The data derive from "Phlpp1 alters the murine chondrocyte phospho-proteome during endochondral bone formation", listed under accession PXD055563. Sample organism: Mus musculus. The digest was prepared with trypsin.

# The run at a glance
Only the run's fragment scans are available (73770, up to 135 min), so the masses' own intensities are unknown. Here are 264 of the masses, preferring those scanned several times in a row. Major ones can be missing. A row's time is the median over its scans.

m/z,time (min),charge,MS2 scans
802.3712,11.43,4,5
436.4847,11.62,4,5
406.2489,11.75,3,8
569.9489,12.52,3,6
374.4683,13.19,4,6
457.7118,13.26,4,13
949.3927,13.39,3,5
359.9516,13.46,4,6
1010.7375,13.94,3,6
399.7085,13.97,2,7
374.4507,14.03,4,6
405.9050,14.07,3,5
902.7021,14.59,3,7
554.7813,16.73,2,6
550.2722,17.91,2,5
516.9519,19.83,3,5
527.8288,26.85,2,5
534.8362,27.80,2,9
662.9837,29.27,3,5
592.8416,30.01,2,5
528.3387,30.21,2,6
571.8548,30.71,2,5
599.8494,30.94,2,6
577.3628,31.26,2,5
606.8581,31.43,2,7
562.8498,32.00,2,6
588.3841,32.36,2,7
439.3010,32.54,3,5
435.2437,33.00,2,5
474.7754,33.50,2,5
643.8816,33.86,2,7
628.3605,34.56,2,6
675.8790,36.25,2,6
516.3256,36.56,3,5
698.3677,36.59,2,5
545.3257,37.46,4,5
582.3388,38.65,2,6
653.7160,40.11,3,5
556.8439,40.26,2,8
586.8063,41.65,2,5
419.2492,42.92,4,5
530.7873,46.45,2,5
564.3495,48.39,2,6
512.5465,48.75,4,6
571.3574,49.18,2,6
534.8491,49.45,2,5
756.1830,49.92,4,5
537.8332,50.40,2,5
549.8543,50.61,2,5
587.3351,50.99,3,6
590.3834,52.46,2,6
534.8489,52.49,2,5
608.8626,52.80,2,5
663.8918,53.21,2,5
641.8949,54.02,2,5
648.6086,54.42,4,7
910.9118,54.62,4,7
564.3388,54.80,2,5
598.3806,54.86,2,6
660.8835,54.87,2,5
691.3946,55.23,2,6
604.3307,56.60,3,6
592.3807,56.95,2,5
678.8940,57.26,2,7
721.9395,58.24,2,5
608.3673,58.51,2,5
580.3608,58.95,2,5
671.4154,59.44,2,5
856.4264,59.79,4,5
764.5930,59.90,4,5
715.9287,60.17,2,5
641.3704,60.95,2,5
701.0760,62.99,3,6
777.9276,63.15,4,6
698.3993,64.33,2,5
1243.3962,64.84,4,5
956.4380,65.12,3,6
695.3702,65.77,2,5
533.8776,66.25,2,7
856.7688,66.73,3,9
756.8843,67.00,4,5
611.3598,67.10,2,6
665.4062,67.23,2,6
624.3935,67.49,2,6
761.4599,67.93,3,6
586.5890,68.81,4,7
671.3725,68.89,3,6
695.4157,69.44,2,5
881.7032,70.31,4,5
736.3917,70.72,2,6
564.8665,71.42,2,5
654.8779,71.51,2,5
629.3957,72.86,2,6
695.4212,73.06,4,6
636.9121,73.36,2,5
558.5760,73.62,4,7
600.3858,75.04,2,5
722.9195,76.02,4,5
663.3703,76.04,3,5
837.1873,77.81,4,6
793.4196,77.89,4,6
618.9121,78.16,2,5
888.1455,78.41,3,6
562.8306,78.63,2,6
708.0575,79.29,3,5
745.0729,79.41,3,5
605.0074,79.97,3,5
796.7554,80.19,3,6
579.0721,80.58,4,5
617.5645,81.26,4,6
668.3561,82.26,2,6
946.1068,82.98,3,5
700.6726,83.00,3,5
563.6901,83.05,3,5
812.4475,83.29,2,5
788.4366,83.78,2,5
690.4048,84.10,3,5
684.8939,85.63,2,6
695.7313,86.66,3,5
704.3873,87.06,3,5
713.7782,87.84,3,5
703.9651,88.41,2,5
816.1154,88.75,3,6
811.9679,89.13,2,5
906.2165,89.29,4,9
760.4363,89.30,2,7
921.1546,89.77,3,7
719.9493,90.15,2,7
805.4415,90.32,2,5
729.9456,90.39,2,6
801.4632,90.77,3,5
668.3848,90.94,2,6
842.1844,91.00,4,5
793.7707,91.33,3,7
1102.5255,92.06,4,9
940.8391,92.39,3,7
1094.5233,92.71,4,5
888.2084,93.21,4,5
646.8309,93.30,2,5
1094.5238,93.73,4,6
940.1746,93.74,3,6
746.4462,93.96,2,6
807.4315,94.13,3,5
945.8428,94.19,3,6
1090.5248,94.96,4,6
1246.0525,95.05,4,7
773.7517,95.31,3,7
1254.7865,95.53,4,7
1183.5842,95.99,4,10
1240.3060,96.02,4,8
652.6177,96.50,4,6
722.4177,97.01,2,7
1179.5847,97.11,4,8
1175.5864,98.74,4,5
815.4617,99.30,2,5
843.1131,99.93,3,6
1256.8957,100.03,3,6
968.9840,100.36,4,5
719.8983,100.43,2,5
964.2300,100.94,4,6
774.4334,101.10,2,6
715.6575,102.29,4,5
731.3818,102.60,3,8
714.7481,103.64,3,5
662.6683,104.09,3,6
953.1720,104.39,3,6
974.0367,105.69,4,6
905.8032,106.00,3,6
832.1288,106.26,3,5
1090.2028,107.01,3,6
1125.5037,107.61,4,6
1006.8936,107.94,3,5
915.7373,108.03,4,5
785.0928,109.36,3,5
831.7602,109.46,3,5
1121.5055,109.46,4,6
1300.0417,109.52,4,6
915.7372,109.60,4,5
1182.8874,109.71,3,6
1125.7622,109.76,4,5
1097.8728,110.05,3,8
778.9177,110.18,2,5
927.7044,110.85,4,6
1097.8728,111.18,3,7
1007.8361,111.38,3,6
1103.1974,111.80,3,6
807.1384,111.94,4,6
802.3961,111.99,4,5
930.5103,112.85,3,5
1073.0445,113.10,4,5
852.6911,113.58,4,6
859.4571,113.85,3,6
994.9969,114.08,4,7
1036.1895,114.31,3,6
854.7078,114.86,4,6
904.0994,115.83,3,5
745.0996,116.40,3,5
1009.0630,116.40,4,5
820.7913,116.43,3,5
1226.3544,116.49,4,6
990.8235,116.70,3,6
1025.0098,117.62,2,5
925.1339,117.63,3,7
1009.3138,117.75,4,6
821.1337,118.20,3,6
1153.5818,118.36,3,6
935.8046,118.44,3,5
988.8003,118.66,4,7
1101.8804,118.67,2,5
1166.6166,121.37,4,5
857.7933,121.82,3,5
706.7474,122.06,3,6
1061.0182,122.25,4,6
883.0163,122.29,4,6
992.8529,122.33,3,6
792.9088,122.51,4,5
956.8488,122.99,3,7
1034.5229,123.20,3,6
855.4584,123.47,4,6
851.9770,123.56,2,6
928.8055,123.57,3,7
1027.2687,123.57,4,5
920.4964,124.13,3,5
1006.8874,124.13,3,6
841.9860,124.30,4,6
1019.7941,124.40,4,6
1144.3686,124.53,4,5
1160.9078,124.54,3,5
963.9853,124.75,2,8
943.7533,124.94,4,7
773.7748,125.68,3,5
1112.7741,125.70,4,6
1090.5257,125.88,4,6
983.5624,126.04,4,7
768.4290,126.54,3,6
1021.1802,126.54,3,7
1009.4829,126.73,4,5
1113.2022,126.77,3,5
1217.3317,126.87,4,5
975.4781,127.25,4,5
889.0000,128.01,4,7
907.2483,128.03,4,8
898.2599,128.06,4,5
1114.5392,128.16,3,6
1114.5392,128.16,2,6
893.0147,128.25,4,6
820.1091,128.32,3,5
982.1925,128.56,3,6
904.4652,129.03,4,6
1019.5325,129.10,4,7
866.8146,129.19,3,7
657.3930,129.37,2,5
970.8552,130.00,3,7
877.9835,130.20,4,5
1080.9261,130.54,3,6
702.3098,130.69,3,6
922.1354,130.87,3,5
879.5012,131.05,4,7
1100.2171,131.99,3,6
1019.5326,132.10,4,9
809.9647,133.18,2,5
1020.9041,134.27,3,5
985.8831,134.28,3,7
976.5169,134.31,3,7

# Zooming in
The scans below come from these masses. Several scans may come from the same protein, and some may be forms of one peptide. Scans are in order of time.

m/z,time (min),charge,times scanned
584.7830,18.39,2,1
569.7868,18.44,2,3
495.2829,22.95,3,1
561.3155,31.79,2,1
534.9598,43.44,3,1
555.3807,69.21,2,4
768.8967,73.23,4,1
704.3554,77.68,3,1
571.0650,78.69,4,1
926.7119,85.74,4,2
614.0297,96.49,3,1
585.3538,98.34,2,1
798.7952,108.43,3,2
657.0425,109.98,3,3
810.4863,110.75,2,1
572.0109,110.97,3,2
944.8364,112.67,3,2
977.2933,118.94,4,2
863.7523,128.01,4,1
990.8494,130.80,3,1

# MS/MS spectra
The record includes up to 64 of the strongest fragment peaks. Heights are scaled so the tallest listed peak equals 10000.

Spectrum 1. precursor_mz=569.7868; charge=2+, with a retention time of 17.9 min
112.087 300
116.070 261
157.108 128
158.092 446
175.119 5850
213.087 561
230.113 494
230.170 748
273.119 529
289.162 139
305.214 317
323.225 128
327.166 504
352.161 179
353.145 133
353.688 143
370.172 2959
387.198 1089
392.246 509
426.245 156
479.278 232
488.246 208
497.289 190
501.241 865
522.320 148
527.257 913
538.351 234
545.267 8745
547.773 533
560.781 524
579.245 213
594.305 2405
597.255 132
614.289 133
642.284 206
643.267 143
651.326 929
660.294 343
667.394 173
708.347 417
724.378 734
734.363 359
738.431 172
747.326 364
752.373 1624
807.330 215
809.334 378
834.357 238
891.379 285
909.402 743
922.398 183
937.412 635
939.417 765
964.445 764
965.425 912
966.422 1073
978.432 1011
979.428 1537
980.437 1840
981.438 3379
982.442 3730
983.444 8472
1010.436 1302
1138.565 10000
Peptide: (tmtpro)-SSDGTPDR
Estimated probability: 99%
From: Transient receptor potential cation channel subfamily V member 4 (Trpv4, Q9EPK8)
Assignments: 175.119 (y1); 387.198 (y3); 488.246 (y4); 545.267 (y5); 660.294 (y6); 747.326 (y7); 392.246 (b1); 479.278 (b2); 594.305 (b3); 651.326 (b4); 752.373 (b5); 964.445 (b7); 157.108 (y1-18); 158.092 (y1-17); 273.119 (y2-17); 370.172 (y3-17); 527.257 (y5-18); 642.284 (y6-18); 643.267 (y6-17); 734.363 (b5-18); 724.378 (a5); 560.781 (prec-18^2+); 1138.565 (prec); 112.087 (imm(R-17)); 305.214 (whole tag)

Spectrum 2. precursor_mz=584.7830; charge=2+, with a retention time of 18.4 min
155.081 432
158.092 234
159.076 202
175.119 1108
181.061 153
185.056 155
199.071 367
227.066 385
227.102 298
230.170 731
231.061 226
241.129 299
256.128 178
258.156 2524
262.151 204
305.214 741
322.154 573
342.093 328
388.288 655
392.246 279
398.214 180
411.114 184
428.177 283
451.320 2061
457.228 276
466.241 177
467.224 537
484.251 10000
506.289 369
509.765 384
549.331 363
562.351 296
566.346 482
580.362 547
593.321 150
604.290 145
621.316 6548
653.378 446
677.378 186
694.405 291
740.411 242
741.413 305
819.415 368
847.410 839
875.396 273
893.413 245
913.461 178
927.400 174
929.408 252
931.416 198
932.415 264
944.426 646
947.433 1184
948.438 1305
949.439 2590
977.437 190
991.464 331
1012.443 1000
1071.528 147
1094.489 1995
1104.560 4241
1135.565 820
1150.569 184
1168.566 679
Peptide: (tmtpro)-SNDPEM(ox)R
Estimated probability: 95%
From: Transcription factor E3 (Tfe3, Q64092)
Assignments: 175.119 (y1); 322.154 (y2); 392.246 (b1); 506.289 (b2); 621.316 (b3); 847.410 (b5); 158.092 (y1-17); 258.156 (y2-64); 484.251 (y4-64); 604.290 (b3-17); 593.321 (a3); 819.415 (a5); 305.214 (whole tag)

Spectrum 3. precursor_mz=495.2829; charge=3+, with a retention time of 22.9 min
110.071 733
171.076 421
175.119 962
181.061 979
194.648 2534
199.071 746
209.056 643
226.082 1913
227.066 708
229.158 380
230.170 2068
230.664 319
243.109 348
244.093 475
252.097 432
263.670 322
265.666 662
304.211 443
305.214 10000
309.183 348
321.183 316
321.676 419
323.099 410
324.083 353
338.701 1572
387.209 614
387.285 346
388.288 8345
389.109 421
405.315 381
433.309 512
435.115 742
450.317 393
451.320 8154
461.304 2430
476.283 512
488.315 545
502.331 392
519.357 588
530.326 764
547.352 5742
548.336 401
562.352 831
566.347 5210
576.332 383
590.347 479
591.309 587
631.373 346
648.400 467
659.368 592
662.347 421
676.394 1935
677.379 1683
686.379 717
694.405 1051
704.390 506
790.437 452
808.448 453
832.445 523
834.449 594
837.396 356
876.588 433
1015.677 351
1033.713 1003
Peptide: NK(tmtpro)ENQDK(tmtpro)
Estimated probability: 99%
From: Ataxin-10 (Atxn10, P28658)
Assignments: 451.320 (y1); 566.347 (y2); 694.405 (y3); 808.448 (y4); 547.352 (b2); 676.394 (b3); 338.701 (b3^2+); 790.437 (b4); 433.309 (y1-18); 548.336 (y2-18); 677.379 (y3-17); 530.326 (b2-17); 265.666 (b2-17^2+); 659.368 (b3-17); 387.209 (b4-17^2+); 519.357 (a2); 648.400 (a3); 305.214 (whole tag)

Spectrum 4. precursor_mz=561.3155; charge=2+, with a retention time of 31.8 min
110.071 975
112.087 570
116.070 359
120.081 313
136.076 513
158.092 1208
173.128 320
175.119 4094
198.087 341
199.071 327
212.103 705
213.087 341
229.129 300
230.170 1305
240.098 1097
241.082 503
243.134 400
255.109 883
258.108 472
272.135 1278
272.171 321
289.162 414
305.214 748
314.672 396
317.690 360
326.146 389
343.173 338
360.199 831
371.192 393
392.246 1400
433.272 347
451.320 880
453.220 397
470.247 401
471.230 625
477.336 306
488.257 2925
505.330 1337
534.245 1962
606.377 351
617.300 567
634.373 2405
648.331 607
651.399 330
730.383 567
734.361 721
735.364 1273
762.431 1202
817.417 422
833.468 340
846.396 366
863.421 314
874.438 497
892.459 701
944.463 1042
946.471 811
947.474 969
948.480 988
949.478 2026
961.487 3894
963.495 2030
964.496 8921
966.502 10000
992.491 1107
Peptide: (tmtpro)-SLEQANR
Estimated probability: 99%
From: Transcription factor E3 (Tfe3, Q64092)
Assignments: 175.119 (y1); 289.162 (y2); 360.199 (y3); 488.257 (y4); 617.300 (y5); 730.383 (y6); 392.246 (b1); 505.330 (b2); 634.373 (b3); 762.431 (b4); 833.468 (b5); 158.092 (y1-17); 272.135 (y2-17); 343.173 (y3-17); 470.247 (y4-18); 471.230 (y4-17); 477.336 (a2); 606.377 (a3); 371.192 (internal-LEQ); 112.087 (imm(R-17)); 305.214 (whole tag)

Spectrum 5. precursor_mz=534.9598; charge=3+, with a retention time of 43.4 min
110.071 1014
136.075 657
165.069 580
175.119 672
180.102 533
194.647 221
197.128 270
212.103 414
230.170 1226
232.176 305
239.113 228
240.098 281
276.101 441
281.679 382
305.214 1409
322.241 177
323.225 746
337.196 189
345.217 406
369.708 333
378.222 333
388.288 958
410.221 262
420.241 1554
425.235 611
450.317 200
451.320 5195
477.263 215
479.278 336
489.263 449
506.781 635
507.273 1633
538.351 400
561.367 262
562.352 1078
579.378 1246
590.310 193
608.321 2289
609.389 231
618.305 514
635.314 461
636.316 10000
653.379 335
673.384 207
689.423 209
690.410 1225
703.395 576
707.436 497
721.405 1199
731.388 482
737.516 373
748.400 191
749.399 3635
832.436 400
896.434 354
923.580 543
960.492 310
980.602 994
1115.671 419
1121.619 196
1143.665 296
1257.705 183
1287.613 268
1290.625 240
Peptide: (tmtpro)-DSEIM(ox)QQK(tmtpro)
Estimated probability: 99%
From: Small EDRK-rich factor 1 (Serf1, O88892) (or a close relative)
Assignments: 451.320 (y1); 579.378 (y2); 707.436 (y3); 420.241 (b1); 507.273 (b2); 636.316 (b3); 749.399 (b4); 896.434 (b5); 561.367 (y2-18); 562.352 (y2-17); 281.679 (y2-17^2+); 689.423 (y3-18); 690.410 (y3-17); 489.263 (b2-18); 618.305 (b3-18); 731.388 (b4-18); 832.436 (b5-64); 960.492 (b6-64); 479.278 (a2); 608.321 (a3); 721.405 (a4); 276.101 (internal-M(ox)Q); 305.214 (whole tag)

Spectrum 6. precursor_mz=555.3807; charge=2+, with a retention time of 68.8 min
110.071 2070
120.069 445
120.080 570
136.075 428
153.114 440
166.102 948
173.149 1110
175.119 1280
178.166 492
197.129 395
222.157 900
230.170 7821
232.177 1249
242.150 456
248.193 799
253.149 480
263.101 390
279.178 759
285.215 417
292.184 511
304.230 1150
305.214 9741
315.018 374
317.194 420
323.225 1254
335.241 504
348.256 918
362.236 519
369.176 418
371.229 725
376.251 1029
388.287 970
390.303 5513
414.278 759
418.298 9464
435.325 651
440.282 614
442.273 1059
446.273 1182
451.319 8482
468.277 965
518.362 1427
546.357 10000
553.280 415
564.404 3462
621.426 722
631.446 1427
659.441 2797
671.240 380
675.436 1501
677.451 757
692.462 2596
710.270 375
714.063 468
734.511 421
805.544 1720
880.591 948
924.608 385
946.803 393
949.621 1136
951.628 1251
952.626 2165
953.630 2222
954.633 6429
Peptide: not identified

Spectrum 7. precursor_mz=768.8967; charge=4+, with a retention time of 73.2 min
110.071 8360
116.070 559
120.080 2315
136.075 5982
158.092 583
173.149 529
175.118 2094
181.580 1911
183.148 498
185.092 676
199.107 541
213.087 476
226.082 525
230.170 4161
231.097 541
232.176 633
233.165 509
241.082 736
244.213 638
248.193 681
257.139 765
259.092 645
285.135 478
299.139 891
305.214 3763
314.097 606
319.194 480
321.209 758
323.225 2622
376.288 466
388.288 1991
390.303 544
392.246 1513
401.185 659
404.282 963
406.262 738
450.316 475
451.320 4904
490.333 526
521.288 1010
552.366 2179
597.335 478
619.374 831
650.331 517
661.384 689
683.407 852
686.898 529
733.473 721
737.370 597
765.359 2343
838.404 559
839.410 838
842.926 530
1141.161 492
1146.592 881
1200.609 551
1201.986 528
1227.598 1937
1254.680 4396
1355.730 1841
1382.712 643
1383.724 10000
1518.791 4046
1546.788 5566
Peptide: (tmtpro)-SEEDGK(tmtpro)EYHFISTEEMTK(tmtpro)
Estimated probability: 99%
From: 55 kDa erythrocyte membrane protein (Mpp1, P70290)
Assignments: 451.320 (y1); 552.366 (y2); 683.407 (y3); 392.246 (b1); 521.288 (b2); 650.331 (b3); 765.359 (b4); 1254.680 (b6); 1383.724 (b7); 1546.788 (b8); 1355.730 (a7); 1518.791 (a8); 213.087 (internal-TE-18); 231.097 (internal-TE); 241.082 (internal-EE-18); 257.139 (internal-HF-28); 259.092 (internal-EE); 285.135 (internal-HF); 490.333 (internal-GK(tmtpro)); 619.374 (internal-GK(tmtpro)E); 110.071 (imm(H)); 120.080 (imm(F)); 136.075 (imm(Y)); 305.214 (whole tag)

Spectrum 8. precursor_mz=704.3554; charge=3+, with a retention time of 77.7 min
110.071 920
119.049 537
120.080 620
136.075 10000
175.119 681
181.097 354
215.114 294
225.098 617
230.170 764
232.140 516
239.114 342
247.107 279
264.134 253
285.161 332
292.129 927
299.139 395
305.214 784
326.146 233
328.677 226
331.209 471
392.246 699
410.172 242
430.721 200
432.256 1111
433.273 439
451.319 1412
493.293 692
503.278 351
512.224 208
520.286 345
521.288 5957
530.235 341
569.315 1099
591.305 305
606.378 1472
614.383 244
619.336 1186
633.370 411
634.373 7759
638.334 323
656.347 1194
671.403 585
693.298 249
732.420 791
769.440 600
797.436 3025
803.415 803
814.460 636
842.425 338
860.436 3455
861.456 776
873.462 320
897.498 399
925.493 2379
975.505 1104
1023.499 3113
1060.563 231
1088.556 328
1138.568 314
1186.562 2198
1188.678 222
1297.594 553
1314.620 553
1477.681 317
Peptide: (tmtpro)-SEIYQYYGFSHTVGR
Estimated probability: 99%
From: Transient receptor potential cation channel subfamily V member 4 (Trpv4, Q9EPK8)
Assignments: 175.119 (y1); 232.140 (y2); 331.209 (y3); 432.256 (y4); 569.315 (y5); 285.161 (y5^2+); 656.347 (y6); 328.677 (y6^2+); 803.415 (y7); 860.436 (y8); 430.721 (y8^2+); 1023.499 (y9); 1186.562 (y10); 1314.620 (y11); 1477.681 (y12); 392.246 (b1); 521.288 (b2); 634.373 (b3); 797.436 (b4); 925.493 (b5); 1088.556 (b6); 215.114 (y2-17); 638.334 (y6-18); 842.425 (y8-18); 1297.594 (y11-17); 503.278 (b2-18); 493.293 (a2); 606.378 (a3); 769.440 (a4); 897.498 (a5); 1060.563 (a6); 225.098 (internal-SH); 239.114 (internal-HT); 264.134 (internal-YQ-28); 292.129 (internal-YQ); 326.146 (internal-SHT); 110.071 (imm(H)); 120.080 (imm(F)); 136.075 (imm(Y)); 305.214 (whole tag)
Probably mixed in: (tmtpro)-QGELENYVSDGYK(tmtpro)/3 at m/z 704.04, with 451.319 (y1); 614.383 (y2); 619.336 (b3); 671.403 (y3); 732.420 (b4); 873.462 (y5); 975.505 (b6); 1138.568 (b7)

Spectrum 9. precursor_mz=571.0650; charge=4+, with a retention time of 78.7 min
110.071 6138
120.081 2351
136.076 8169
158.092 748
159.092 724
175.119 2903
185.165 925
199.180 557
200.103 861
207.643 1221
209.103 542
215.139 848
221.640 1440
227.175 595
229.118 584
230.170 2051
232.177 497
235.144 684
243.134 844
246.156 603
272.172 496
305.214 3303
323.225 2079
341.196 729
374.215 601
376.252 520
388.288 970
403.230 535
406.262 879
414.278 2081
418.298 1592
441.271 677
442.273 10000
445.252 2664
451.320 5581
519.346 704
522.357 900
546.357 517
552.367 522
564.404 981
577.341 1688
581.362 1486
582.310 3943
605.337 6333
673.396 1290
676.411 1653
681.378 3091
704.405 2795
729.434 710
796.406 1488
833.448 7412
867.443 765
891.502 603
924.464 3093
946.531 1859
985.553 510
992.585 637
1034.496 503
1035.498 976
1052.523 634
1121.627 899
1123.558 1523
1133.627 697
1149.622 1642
Peptide: (tmtpro)-HYVELLVAQGADVHAQAR
Estimated probability: 99%
From: Transient receptor potential cation channel subfamily V member 4 (Trpv4, Q9EPK8)
Assignments: 175.119 (y1); 246.156 (y2); 374.215 (y3); 445.252 (y4); 582.310 (y5); 681.378 (y6); 341.196 (y6^2+); 796.406 (y7); 867.443 (y8); 924.464 (y9); 1052.523 (y10); 1123.558 (y11); 442.273 (b1); 221.640 (b1^2+); 605.337 (b2); 704.405 (b3); 833.448 (b4); 946.531 (b5); 158.092 (y1-17); 1035.498 (y10-17); 414.278 (a1); 577.341 (a2); 676.411 (a3); 199.180 (internal-LL-28); 200.103 (internal-AQ); 209.103 (internal-HA); 215.139 (internal-EL-28); 227.175 (internal-LL); 229.118 (internal-VE); 243.134 (internal-EL); 110.071 (imm(H)); 136.076 (imm(Y)); 305.214 (whole tag)

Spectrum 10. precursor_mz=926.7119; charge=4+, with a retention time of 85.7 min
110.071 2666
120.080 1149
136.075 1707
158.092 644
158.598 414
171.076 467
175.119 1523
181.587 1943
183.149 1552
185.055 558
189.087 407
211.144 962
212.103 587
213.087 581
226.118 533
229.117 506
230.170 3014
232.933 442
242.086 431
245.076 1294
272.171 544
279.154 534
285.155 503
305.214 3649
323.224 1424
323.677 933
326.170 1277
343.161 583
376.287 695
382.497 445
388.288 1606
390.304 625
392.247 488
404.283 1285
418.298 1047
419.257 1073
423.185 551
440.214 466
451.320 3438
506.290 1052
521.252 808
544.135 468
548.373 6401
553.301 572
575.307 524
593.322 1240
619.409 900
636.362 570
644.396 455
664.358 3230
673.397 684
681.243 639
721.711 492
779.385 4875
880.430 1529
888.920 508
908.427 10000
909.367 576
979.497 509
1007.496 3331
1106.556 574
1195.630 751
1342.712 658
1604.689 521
Peptide: (tmtpro)-NSSADEVVVPLDNLGNPNC(cam)DGHQQGYAPK(tmtpro)
Estimated probability: 90%
From: Transient receptor potential cation channel subfamily V member 4 (Trpv4, Q9EPK8)
Assignments: 451.320 (y1); 548.373 (y2); 619.409 (y3); 419.257 (b1); 506.290 (b2); 593.322 (b3); 664.358 (b4); 779.385 (b5); 908.427 (b6); 1007.496 (b7); 1106.556 (b8); 575.307 (b3-18); 636.362 (a4); 880.430 (a6); 979.497 (a7); 183.149 (internal-PL-28); 211.144 (internal-PL); 212.103 (internal-NP); 229.117 (internal-EV); 245.076 (internal-DE); 285.155 (internal-NLG); 326.170 (internal-PLD); 343.161 (internal-LDN); 440.214 (internal-PLDN); 553.301 (internal-PLDNL); 681.243 (internal-PNC(cam)DGH); 110.071 (imm(H)); 136.075 (imm(Y)); 305.214 (whole tag)

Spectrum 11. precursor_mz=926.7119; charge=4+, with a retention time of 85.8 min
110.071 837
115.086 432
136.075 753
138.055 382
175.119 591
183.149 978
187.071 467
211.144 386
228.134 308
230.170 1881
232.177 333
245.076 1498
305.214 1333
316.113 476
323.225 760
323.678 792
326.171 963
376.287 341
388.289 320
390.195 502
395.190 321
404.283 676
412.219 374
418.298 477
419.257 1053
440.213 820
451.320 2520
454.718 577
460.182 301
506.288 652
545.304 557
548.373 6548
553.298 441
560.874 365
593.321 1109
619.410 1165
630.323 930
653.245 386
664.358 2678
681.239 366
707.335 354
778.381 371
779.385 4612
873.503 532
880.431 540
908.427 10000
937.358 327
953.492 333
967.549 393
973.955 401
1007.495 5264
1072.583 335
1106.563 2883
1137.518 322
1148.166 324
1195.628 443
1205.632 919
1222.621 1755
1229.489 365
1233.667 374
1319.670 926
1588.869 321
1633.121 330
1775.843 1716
The same precursor as scan 10 and at about the same time. The peaks in common include that scan's b4, b5, b6, b7, b8, y1, y2 and y3.
Peptide: (tmtpro)-NSSADEVVVPLDNLGNPNC(cam)DGHQQGYAPK(tmtpro)
Estimated probability: 99%
From: Transient receptor potential cation channel subfamily V member 4 (Trpv4, Q9EPK8)
Assignments: 451.320 (y1); 548.373 (y2); 619.410 (y3); 967.549 (y6); 1775.843 (y13); 973.955 (y15^2+); 419.257 (b1); 506.288 (b2); 593.321 (b3); 664.358 (b4); 779.385 (b5); 908.427 (b6); 1007.495 (b7); 1106.563 (b8); 1205.632 (b9); 880.431 (a6); 183.149 (internal-PL-28); 187.071 (internal-AD); 211.144 (internal-PL); 228.134 (internal-NL); 245.076 (internal-DE); 316.113 (internal-ADE); 326.171 (internal-PLD); 440.213 (internal-PLDN); 553.298 (internal-PLDNL); 681.239 (internal-PNC(cam)DGH); 110.071 (imm(H)); 136.075 (imm(Y)); 305.214 (whole tag)

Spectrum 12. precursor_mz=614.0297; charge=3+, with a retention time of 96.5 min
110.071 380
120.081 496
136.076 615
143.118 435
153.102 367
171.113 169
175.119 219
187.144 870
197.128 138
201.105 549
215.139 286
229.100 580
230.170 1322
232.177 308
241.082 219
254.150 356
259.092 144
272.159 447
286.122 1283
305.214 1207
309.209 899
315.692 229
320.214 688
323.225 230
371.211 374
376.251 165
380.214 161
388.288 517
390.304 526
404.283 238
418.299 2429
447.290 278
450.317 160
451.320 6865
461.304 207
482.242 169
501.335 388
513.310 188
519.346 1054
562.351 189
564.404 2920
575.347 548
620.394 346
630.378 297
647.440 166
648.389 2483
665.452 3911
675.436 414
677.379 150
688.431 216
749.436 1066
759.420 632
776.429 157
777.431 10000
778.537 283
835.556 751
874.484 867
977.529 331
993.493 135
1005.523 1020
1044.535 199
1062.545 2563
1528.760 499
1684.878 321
Peptide: (tmtpro)-ITEEPMGITLK(tmtpro)
Estimated probability: 99%
From: 55 kDa erythrocyte membrane protein (Mpp1, P70290)
Assignments: 451.320 (y1); 564.404 (y2); 665.452 (y3); 778.537 (y4); 835.556 (y5); 418.299 (b1); 519.346 (b2); 648.389 (b3); 777.431 (b4); 874.484 (b5); 1005.523 (b6); 1062.545 (b7); 647.440 (y3-18); 501.335 (b2-18); 630.378 (b3-18); 759.420 (b4-18); 1044.535 (b7-18); 390.304 (a1); 620.394 (a3); 749.436 (a4); 977.529 (a6); 143.118 (internal-GI-28); 171.113 (internal-GI); 187.144 (internal-IT-28); 197.128 (internal-IT-18); 201.105 (internal-PM-28); 215.139 (internal-IT); 229.100 (internal-PM); 241.082 (internal-EE-18); 254.150 (internal-GIT-18); 259.092 (internal-EE); 272.159 (internal-GIT); 286.122 (internal-PMG); 305.214 (whole tag)

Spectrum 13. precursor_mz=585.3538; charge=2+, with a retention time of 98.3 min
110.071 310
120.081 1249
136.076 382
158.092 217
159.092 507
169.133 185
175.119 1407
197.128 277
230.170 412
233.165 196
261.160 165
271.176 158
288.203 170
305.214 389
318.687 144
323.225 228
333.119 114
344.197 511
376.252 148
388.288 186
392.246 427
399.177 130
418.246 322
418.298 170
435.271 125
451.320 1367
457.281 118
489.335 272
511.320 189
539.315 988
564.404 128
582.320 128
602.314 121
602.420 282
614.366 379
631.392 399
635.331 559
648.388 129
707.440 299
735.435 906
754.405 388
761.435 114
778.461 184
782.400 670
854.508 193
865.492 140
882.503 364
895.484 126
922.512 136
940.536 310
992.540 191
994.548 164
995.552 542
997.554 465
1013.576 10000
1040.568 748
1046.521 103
Peptide: (tmtpro)-SFPVFLR
Estimated probability: 99%
From: Transient receptor potential cation channel subfamily V member 4 (Trpv4, Q9EPK8)
Assignments: 175.119 (y1); 288.203 (y2); 435.271 (y3); 631.392 (y5); 778.461 (y6); 392.246 (b1); 539.315 (b2); 735.435 (b4); 882.503 (b5); 158.092 (y1-17); 271.176 (y2-17); 418.246 (y3-17); 614.366 (y5-17); 761.435 (y6-17); 511.320 (a2); 707.440 (a4); 854.508 (a5); 344.197 (internal-FPV); 457.281 (internal-PVFL); 120.081 (imm(F)); 305.214 (whole tag)

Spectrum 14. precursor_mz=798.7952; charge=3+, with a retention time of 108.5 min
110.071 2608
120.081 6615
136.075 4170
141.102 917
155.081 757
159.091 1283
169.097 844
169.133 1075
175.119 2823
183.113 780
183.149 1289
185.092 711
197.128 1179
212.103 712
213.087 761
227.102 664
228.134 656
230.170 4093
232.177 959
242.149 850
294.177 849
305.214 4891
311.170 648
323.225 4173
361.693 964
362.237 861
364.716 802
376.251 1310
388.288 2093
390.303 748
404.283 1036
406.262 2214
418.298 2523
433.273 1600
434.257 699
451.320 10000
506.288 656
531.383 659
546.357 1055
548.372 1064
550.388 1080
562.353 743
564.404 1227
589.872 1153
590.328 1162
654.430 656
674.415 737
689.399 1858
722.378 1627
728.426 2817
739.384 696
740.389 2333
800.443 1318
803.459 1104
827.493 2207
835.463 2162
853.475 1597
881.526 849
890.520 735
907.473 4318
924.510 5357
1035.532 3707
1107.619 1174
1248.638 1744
Peptide: not identified

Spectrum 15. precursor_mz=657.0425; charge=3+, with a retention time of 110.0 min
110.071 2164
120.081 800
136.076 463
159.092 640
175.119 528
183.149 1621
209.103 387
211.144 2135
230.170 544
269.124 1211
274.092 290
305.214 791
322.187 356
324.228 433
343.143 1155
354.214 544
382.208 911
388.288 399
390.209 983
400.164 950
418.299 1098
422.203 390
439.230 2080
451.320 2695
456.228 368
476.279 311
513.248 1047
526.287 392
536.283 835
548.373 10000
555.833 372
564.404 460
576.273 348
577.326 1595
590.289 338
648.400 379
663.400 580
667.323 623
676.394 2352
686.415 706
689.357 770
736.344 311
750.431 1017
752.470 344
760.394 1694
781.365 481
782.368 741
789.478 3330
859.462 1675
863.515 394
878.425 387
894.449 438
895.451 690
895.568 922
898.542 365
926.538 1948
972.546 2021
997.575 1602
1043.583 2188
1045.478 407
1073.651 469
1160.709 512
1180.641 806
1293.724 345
Peptide: (tmtpro)-GNTVLHALVAIADNTR
Estimated probability: 99%
From: Transient receptor potential cation channel subfamily V member 4 (Trpv4, Q9EPK8)
Assignments: 175.119 (y1); 390.209 (y3); 576.273 (y5); 689.357 (y6); 760.394 (y7); 859.462 (y8); 972.546 (y9); 1043.583 (y10); 1180.641 (y11); 1293.724 (y12); 476.279 (b2); 577.326 (b3); 676.394 (b4); 789.478 (b5); 926.538 (b6); 997.575 (b7); 555.833 (b8^2+); 648.400 (a4); 898.542 (a6); 322.187 (internal-LHA); 110.071 (imm(H)); 305.214 (whole tag)

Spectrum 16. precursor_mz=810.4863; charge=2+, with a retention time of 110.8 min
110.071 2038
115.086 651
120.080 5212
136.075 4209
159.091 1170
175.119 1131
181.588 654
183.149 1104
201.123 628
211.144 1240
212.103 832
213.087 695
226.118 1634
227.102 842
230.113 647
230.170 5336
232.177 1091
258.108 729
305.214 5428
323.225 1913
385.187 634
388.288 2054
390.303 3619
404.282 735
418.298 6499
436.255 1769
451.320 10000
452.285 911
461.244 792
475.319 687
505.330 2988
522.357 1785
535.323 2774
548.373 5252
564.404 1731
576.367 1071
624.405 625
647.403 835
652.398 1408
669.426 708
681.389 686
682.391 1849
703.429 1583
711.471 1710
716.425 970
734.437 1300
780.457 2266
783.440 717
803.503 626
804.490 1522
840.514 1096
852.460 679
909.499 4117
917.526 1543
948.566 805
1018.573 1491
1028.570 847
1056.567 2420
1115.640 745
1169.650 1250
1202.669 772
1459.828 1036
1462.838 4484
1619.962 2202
Peptide: (tmtpro)-LSFQEFLK(tmtpro)
Estimated probability: 99%
From: Follistatin-related protein 1 (Fstl1, Q62356)
Assignments: 451.320 (y1); 564.404 (y2); 711.471 (y3); 840.514 (y4); 1115.640 (y6); 1202.669 (y7); 418.298 (b1); 505.330 (b2); 652.398 (b3); 780.457 (b4); 909.499 (b5); 1056.567 (b6); 1169.650 (b7); 390.303 (a1); 624.405 (a3); 1028.570 (a6); 1619.962 (prec); 120.080 (imm(F)); 305.214 (whole tag)

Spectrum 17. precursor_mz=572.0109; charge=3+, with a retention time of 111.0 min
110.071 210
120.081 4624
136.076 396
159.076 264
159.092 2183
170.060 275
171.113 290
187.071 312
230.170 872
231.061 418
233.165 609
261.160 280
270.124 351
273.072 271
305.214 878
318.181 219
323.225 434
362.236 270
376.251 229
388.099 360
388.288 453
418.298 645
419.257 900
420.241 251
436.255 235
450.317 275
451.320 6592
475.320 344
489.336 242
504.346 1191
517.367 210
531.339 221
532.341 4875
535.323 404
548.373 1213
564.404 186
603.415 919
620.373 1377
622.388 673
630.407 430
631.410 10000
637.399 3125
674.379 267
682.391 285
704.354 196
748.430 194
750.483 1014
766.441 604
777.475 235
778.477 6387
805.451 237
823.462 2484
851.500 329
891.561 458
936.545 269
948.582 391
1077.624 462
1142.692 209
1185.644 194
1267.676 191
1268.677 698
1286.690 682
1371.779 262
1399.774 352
Peptide: (tmtpro)-GGLVFIGEWK(tmtpro)
Estimated probability: 99%
From: Mannosyl-oligosaccharide 1,2-alpha-mannosidase IB (Man1a2, P39098)
Assignments: 451.320 (y1); 637.399 (y2); 766.441 (y3); 823.462 (y4); 936.545 (y5); 362.236 (b1); 419.257 (b2); 532.341 (b3); 631.410 (b4); 778.477 (b5); 891.561 (b6); 948.582 (b7); 1077.624 (b8); 620.373 (y2-17); 748.430 (y3-18); 805.451 (y4-18); 504.346 (a3); 603.415 (a4); 750.483 (a5); 159.076 (internal-GE-28); 171.113 (internal-GL); 187.071 (internal-GE); 233.165 (internal-FI-28); 261.160 (internal-FI); 318.181 (internal-FIG); 120.081 (imm(F)); 159.092 (imm(W)); 305.214 (whole tag)

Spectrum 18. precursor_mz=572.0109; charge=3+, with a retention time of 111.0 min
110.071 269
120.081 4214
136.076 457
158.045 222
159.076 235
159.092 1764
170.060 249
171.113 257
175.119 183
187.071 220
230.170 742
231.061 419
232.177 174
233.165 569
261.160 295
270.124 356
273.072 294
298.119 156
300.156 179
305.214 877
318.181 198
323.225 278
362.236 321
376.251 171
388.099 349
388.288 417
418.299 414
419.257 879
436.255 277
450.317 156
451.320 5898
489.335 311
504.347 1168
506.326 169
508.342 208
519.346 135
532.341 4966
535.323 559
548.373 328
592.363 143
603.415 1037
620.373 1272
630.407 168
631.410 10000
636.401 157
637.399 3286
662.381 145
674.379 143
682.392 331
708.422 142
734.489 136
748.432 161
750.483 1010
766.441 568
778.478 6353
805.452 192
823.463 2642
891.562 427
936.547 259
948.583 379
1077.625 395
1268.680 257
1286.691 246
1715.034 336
Same precursor as scan 17 and at about the same time. The peaks in common include scan 17's b6, b7, b8, y1, y2, y3, y4 and y5.
Peptide: (tmtpro)-GGLVFIGEWK(tmtpro)
Estimated probability: 99%
From: Mannosyl-oligosaccharide 1,2-alpha-mannosidase IB (Man1a2, P39098)
Assignments: 451.320 (y1); 637.399 (y2); 766.441 (y3); 823.463 (y4); 936.547 (y5); 362.236 (b1); 419.257 (b2); 532.341 (b3); 631.410 (b4); 778.478 (b5); 891.562 (b6); 948.583 (b7); 1077.625 (b8); 620.373 (y2-17); 748.432 (y3-18); 805.452 (y4-18); 504.347 (a3); 603.415 (a4); 750.483 (a5); 159.076 (internal-GE-28); 171.113 (internal-GL); 187.071 (internal-GE); 233.165 (internal-FI-28); 261.160 (internal-FI); 300.156 (internal-IGE); 318.181 (internal-FIG); 120.081 (imm(F)); 159.092 (imm(W)); 305.214 (whole tag)

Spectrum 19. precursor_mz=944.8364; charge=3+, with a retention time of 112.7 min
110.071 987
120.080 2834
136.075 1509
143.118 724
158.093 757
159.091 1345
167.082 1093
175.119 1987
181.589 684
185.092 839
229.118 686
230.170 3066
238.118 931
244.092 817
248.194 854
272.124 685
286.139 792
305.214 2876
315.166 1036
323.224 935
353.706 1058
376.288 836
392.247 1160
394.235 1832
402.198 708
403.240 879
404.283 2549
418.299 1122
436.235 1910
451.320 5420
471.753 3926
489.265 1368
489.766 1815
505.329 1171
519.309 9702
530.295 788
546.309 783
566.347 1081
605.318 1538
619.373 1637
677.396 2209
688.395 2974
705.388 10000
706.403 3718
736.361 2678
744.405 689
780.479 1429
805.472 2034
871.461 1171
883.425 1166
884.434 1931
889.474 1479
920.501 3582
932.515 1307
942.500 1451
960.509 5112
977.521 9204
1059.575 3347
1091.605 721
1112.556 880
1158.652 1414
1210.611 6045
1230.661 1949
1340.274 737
Peptide: (tmtpro)-SINSVDGLASVLYPGC(cam)DTLDK(tmtpro)
Estimated probability: 99%
From: Fatty acid CoA ligase Acsl3 (Acsl3, Q9CZW4)
Assignments: 451.320 (y1); 566.347 (y2); 780.479 (y4); 1112.556 (y7); 392.247 (b1); 505.329 (b2); 619.373 (b3); 706.403 (b4); 805.472 (b5); 920.501 (b6); 977.521 (b7); 688.395 (b4-18); 1230.661 (b10-18); 272.124 (internal-VDG); 286.139 (internal-DGL); 315.166 (internal-INS); 136.075 (imm(Y)); 305.214 (whole tag)

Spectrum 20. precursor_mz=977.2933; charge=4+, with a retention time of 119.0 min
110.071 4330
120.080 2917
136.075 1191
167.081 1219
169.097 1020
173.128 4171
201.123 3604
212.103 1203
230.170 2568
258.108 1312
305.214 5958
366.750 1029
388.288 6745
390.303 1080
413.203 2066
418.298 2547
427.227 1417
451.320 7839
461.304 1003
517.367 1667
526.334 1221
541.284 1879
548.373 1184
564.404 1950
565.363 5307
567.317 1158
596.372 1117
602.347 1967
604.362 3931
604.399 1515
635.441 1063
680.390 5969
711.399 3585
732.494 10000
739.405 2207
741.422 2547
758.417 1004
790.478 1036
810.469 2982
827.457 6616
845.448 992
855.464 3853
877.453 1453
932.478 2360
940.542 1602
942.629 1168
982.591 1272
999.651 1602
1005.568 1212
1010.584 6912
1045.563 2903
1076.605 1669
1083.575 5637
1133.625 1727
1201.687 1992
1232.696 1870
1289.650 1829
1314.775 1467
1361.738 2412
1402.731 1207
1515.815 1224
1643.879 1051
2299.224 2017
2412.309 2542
Peptide: SIVDYK(tmtpro)PSLDLLEQQHQLIQEALIFDNK(tmtpro)
Estimated probability: 90%
From: Alpha-actinin-4 (Actn4, P57780)
Assignments: 451.320 (y1); 565.363 (y2); 680.390 (y3); 827.457 (y4); 940.542 (y5); 201.123 (b2); 1010.584 (b6); 2299.224 (b17); 2412.309 (b18); 173.128 (a2); 982.591 (a6); 413.203 (internal-PSLD); 711.399 (internal-DYK(tmtpro)); 810.469 (internal-VDYK(tmtpro)); 110.071 (imm(H)); 120.080 (imm(F)); 136.075 (imm(Y)); 305.214 (whole tag)

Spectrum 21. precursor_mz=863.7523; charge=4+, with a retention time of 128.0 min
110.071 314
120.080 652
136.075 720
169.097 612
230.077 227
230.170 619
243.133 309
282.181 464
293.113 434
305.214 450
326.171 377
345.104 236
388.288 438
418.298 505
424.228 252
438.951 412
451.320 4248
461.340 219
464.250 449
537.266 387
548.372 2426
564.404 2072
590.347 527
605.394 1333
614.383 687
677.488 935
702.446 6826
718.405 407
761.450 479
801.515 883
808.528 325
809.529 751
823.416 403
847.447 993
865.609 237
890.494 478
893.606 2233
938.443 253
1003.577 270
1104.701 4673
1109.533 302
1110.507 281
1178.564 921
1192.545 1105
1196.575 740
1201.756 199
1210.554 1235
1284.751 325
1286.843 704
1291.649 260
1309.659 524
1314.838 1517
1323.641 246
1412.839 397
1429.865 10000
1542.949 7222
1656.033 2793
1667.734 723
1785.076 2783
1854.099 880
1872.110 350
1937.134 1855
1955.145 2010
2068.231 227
Peptide: (tmtpro)-K(tmtpro)GVPNPIDLLESTLYESSVVPGPK(tmtpro)
Estimated probability: 99%
From: Transient receptor potential cation channel subfamily V member 4 (Trpv4, Q9EPK8)
Assignments: 451.320 (y1); 548.372 (y2); 605.394 (y3); 702.446 (y4); 801.515 (y5); 893.606 (b3); 1104.701 (b5); 1201.756 (b6); 1314.838 (b7); 1429.865 (b8); 1542.949 (b9); 1656.033 (b10); 1785.076 (b11); 1872.110 (b12); 1412.839 (b8-17); 1854.099 (b12-18); 1955.145 (b13-18); 2068.231 (b14-18); 865.609 (a3); 1286.843 (a7); 243.133 (internal-LE); 293.113 (internal-YE); 326.171 (internal-PID); 537.266 (internal-PNPID); 136.075 (imm(Y)); 305.214 (whole tag)

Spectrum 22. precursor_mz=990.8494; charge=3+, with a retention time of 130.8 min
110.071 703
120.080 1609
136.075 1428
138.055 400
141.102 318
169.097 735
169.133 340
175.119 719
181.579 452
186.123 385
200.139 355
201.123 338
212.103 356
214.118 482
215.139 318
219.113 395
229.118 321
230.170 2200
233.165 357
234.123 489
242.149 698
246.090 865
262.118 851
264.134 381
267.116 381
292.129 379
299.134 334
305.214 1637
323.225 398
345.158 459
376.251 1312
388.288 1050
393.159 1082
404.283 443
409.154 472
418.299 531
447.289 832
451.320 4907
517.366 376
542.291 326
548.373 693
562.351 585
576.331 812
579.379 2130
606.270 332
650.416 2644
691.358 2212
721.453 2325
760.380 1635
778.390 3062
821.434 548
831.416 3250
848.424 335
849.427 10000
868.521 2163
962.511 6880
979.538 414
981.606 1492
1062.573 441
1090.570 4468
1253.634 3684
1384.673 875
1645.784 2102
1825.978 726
Peptide: (tmtpro)-AAEDSALQYMNFMNVIFAAQK(tmtpro)
Estimated probability: 99%
From: General transcription factor IIH subunit 3 (Gtf2h3, Q8VD76)
Assignments: 451.320 (y1); 579.379 (y2); 650.416 (y3); 721.453 (y4); 868.521 (y5); 981.606 (y6); 376.251 (b1); 447.289 (b2); 576.331 (b3); 691.358 (b4); 778.390 (b5); 849.427 (b6); 962.511 (b7); 1090.570 (b8); 1253.634 (b9); 1384.673 (b10); 1645.784 (b12); 562.351 (y2-17); 760.380 (b5-18); 831.416 (b6-18); 821.434 (a6); 1062.573 (a8); 186.123 (internal-NV-28); 214.118 (internal-NV); 219.113 (internal-FA); 234.123 (internal-NF-28); 242.149 (internal-LQ); 246.090 (internal-MN); 262.118 (internal-NF); 264.134 (internal-QY-28); 292.129 (internal-QY); 345.158 (internal-MNV); 393.159 (internal-MNF); 409.154 (internal-YMN); 120.080 (imm(F)); 136.075 (imm(Y)); 305.214 (whole tag)

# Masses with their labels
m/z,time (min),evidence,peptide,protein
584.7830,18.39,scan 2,(tmtpro)-SNDPEM(ox)R,Tfe3
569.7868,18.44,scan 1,(tmtpro)-SSDGTPDR,Trpv4
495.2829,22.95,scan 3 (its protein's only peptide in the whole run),NK(tmtpro)ENQDK(tmtpro),Atxn10 (rests on one peptide)
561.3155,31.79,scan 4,(tmtpro)-SLEQANR,Tfe3
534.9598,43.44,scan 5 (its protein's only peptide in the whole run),(tmtpro)-DSEIM(ox)QQK(tmtpro),Serf1 (or a close relative) (rests on one peptide)
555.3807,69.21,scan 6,unassigned,-
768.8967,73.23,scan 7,(tmtpro)-SEEDGK(tmtpro)EYHFISTEEMTK(tmtpro),Mpp1
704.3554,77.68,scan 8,(tmtpro)-SEIYQYYGFSHTVGR,Trpv4
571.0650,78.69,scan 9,(tmtpro)-HYVELLVAQGADVHAQAR,Trpv4
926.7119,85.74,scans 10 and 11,(tmtpro)-NSSADEVVVPLDNLGNPNC(cam)DGHQQGYAPK(tmtpro),Trpv4
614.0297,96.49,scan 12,(tmtpro)-ITEEPMGITLK(tmtpro),Mpp1
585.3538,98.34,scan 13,(tmtpro)-SFPVFLR,Trpv4
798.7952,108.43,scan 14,unassigned,-
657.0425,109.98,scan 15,(tmtpro)-GNTVLHALVAIADNTR,Trpv4
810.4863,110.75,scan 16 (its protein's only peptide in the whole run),(tmtpro)-LSFQEFLK(tmtpro),Fstl1 (rests on one peptide)
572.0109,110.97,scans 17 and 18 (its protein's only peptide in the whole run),(tmtpro)-GGLVFIGEWK(tmtpro),Man1a2 (rests on one peptide)
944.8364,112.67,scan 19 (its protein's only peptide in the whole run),(tmtpro)-SINSVDGLASVLYPGC(cam)DTLDK(tmtpro),Acsl3 (rests on one peptide)
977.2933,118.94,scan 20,SIVDYK(tmtpro)PSLDLLEQQHQLIQEALIFDNK(tmtpro),Actn4
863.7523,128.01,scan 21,(tmtpro)-K(tmtpro)GVPNPIDLLESTLYESSVVPGPK(tmtpro),Trpv4
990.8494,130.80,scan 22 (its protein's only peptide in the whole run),(tmtpro)-AAEDSALQYMNFMNVIFAAQK(tmtpro),Gtf2h3 (rests on one peptide)

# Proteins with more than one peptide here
- Scans 1, 8, 9, 10, 11, 13, 15 and 21: 7 peptides of Transient receptor potential cation channel subfamily V member 4 (Trpv4, Q9EPK8). These scans cover residues 77-100, 252-269, 321-336, 747-753, 767-774, 802-816 and 835-863 of its 871 residues.
- Scans 2 and 4: 2 peptides of Transcription factor E3 (Tfe3, Q64092). These scans cover residues 375-381 and 414-420 of its 572 residues.
- Scans 7 and 12: 2 peptides of 55 kDa erythrocyte membrane protein (Mpp1, P70290). These scans cover residues 77-87 and 324-341 of its 466 residues.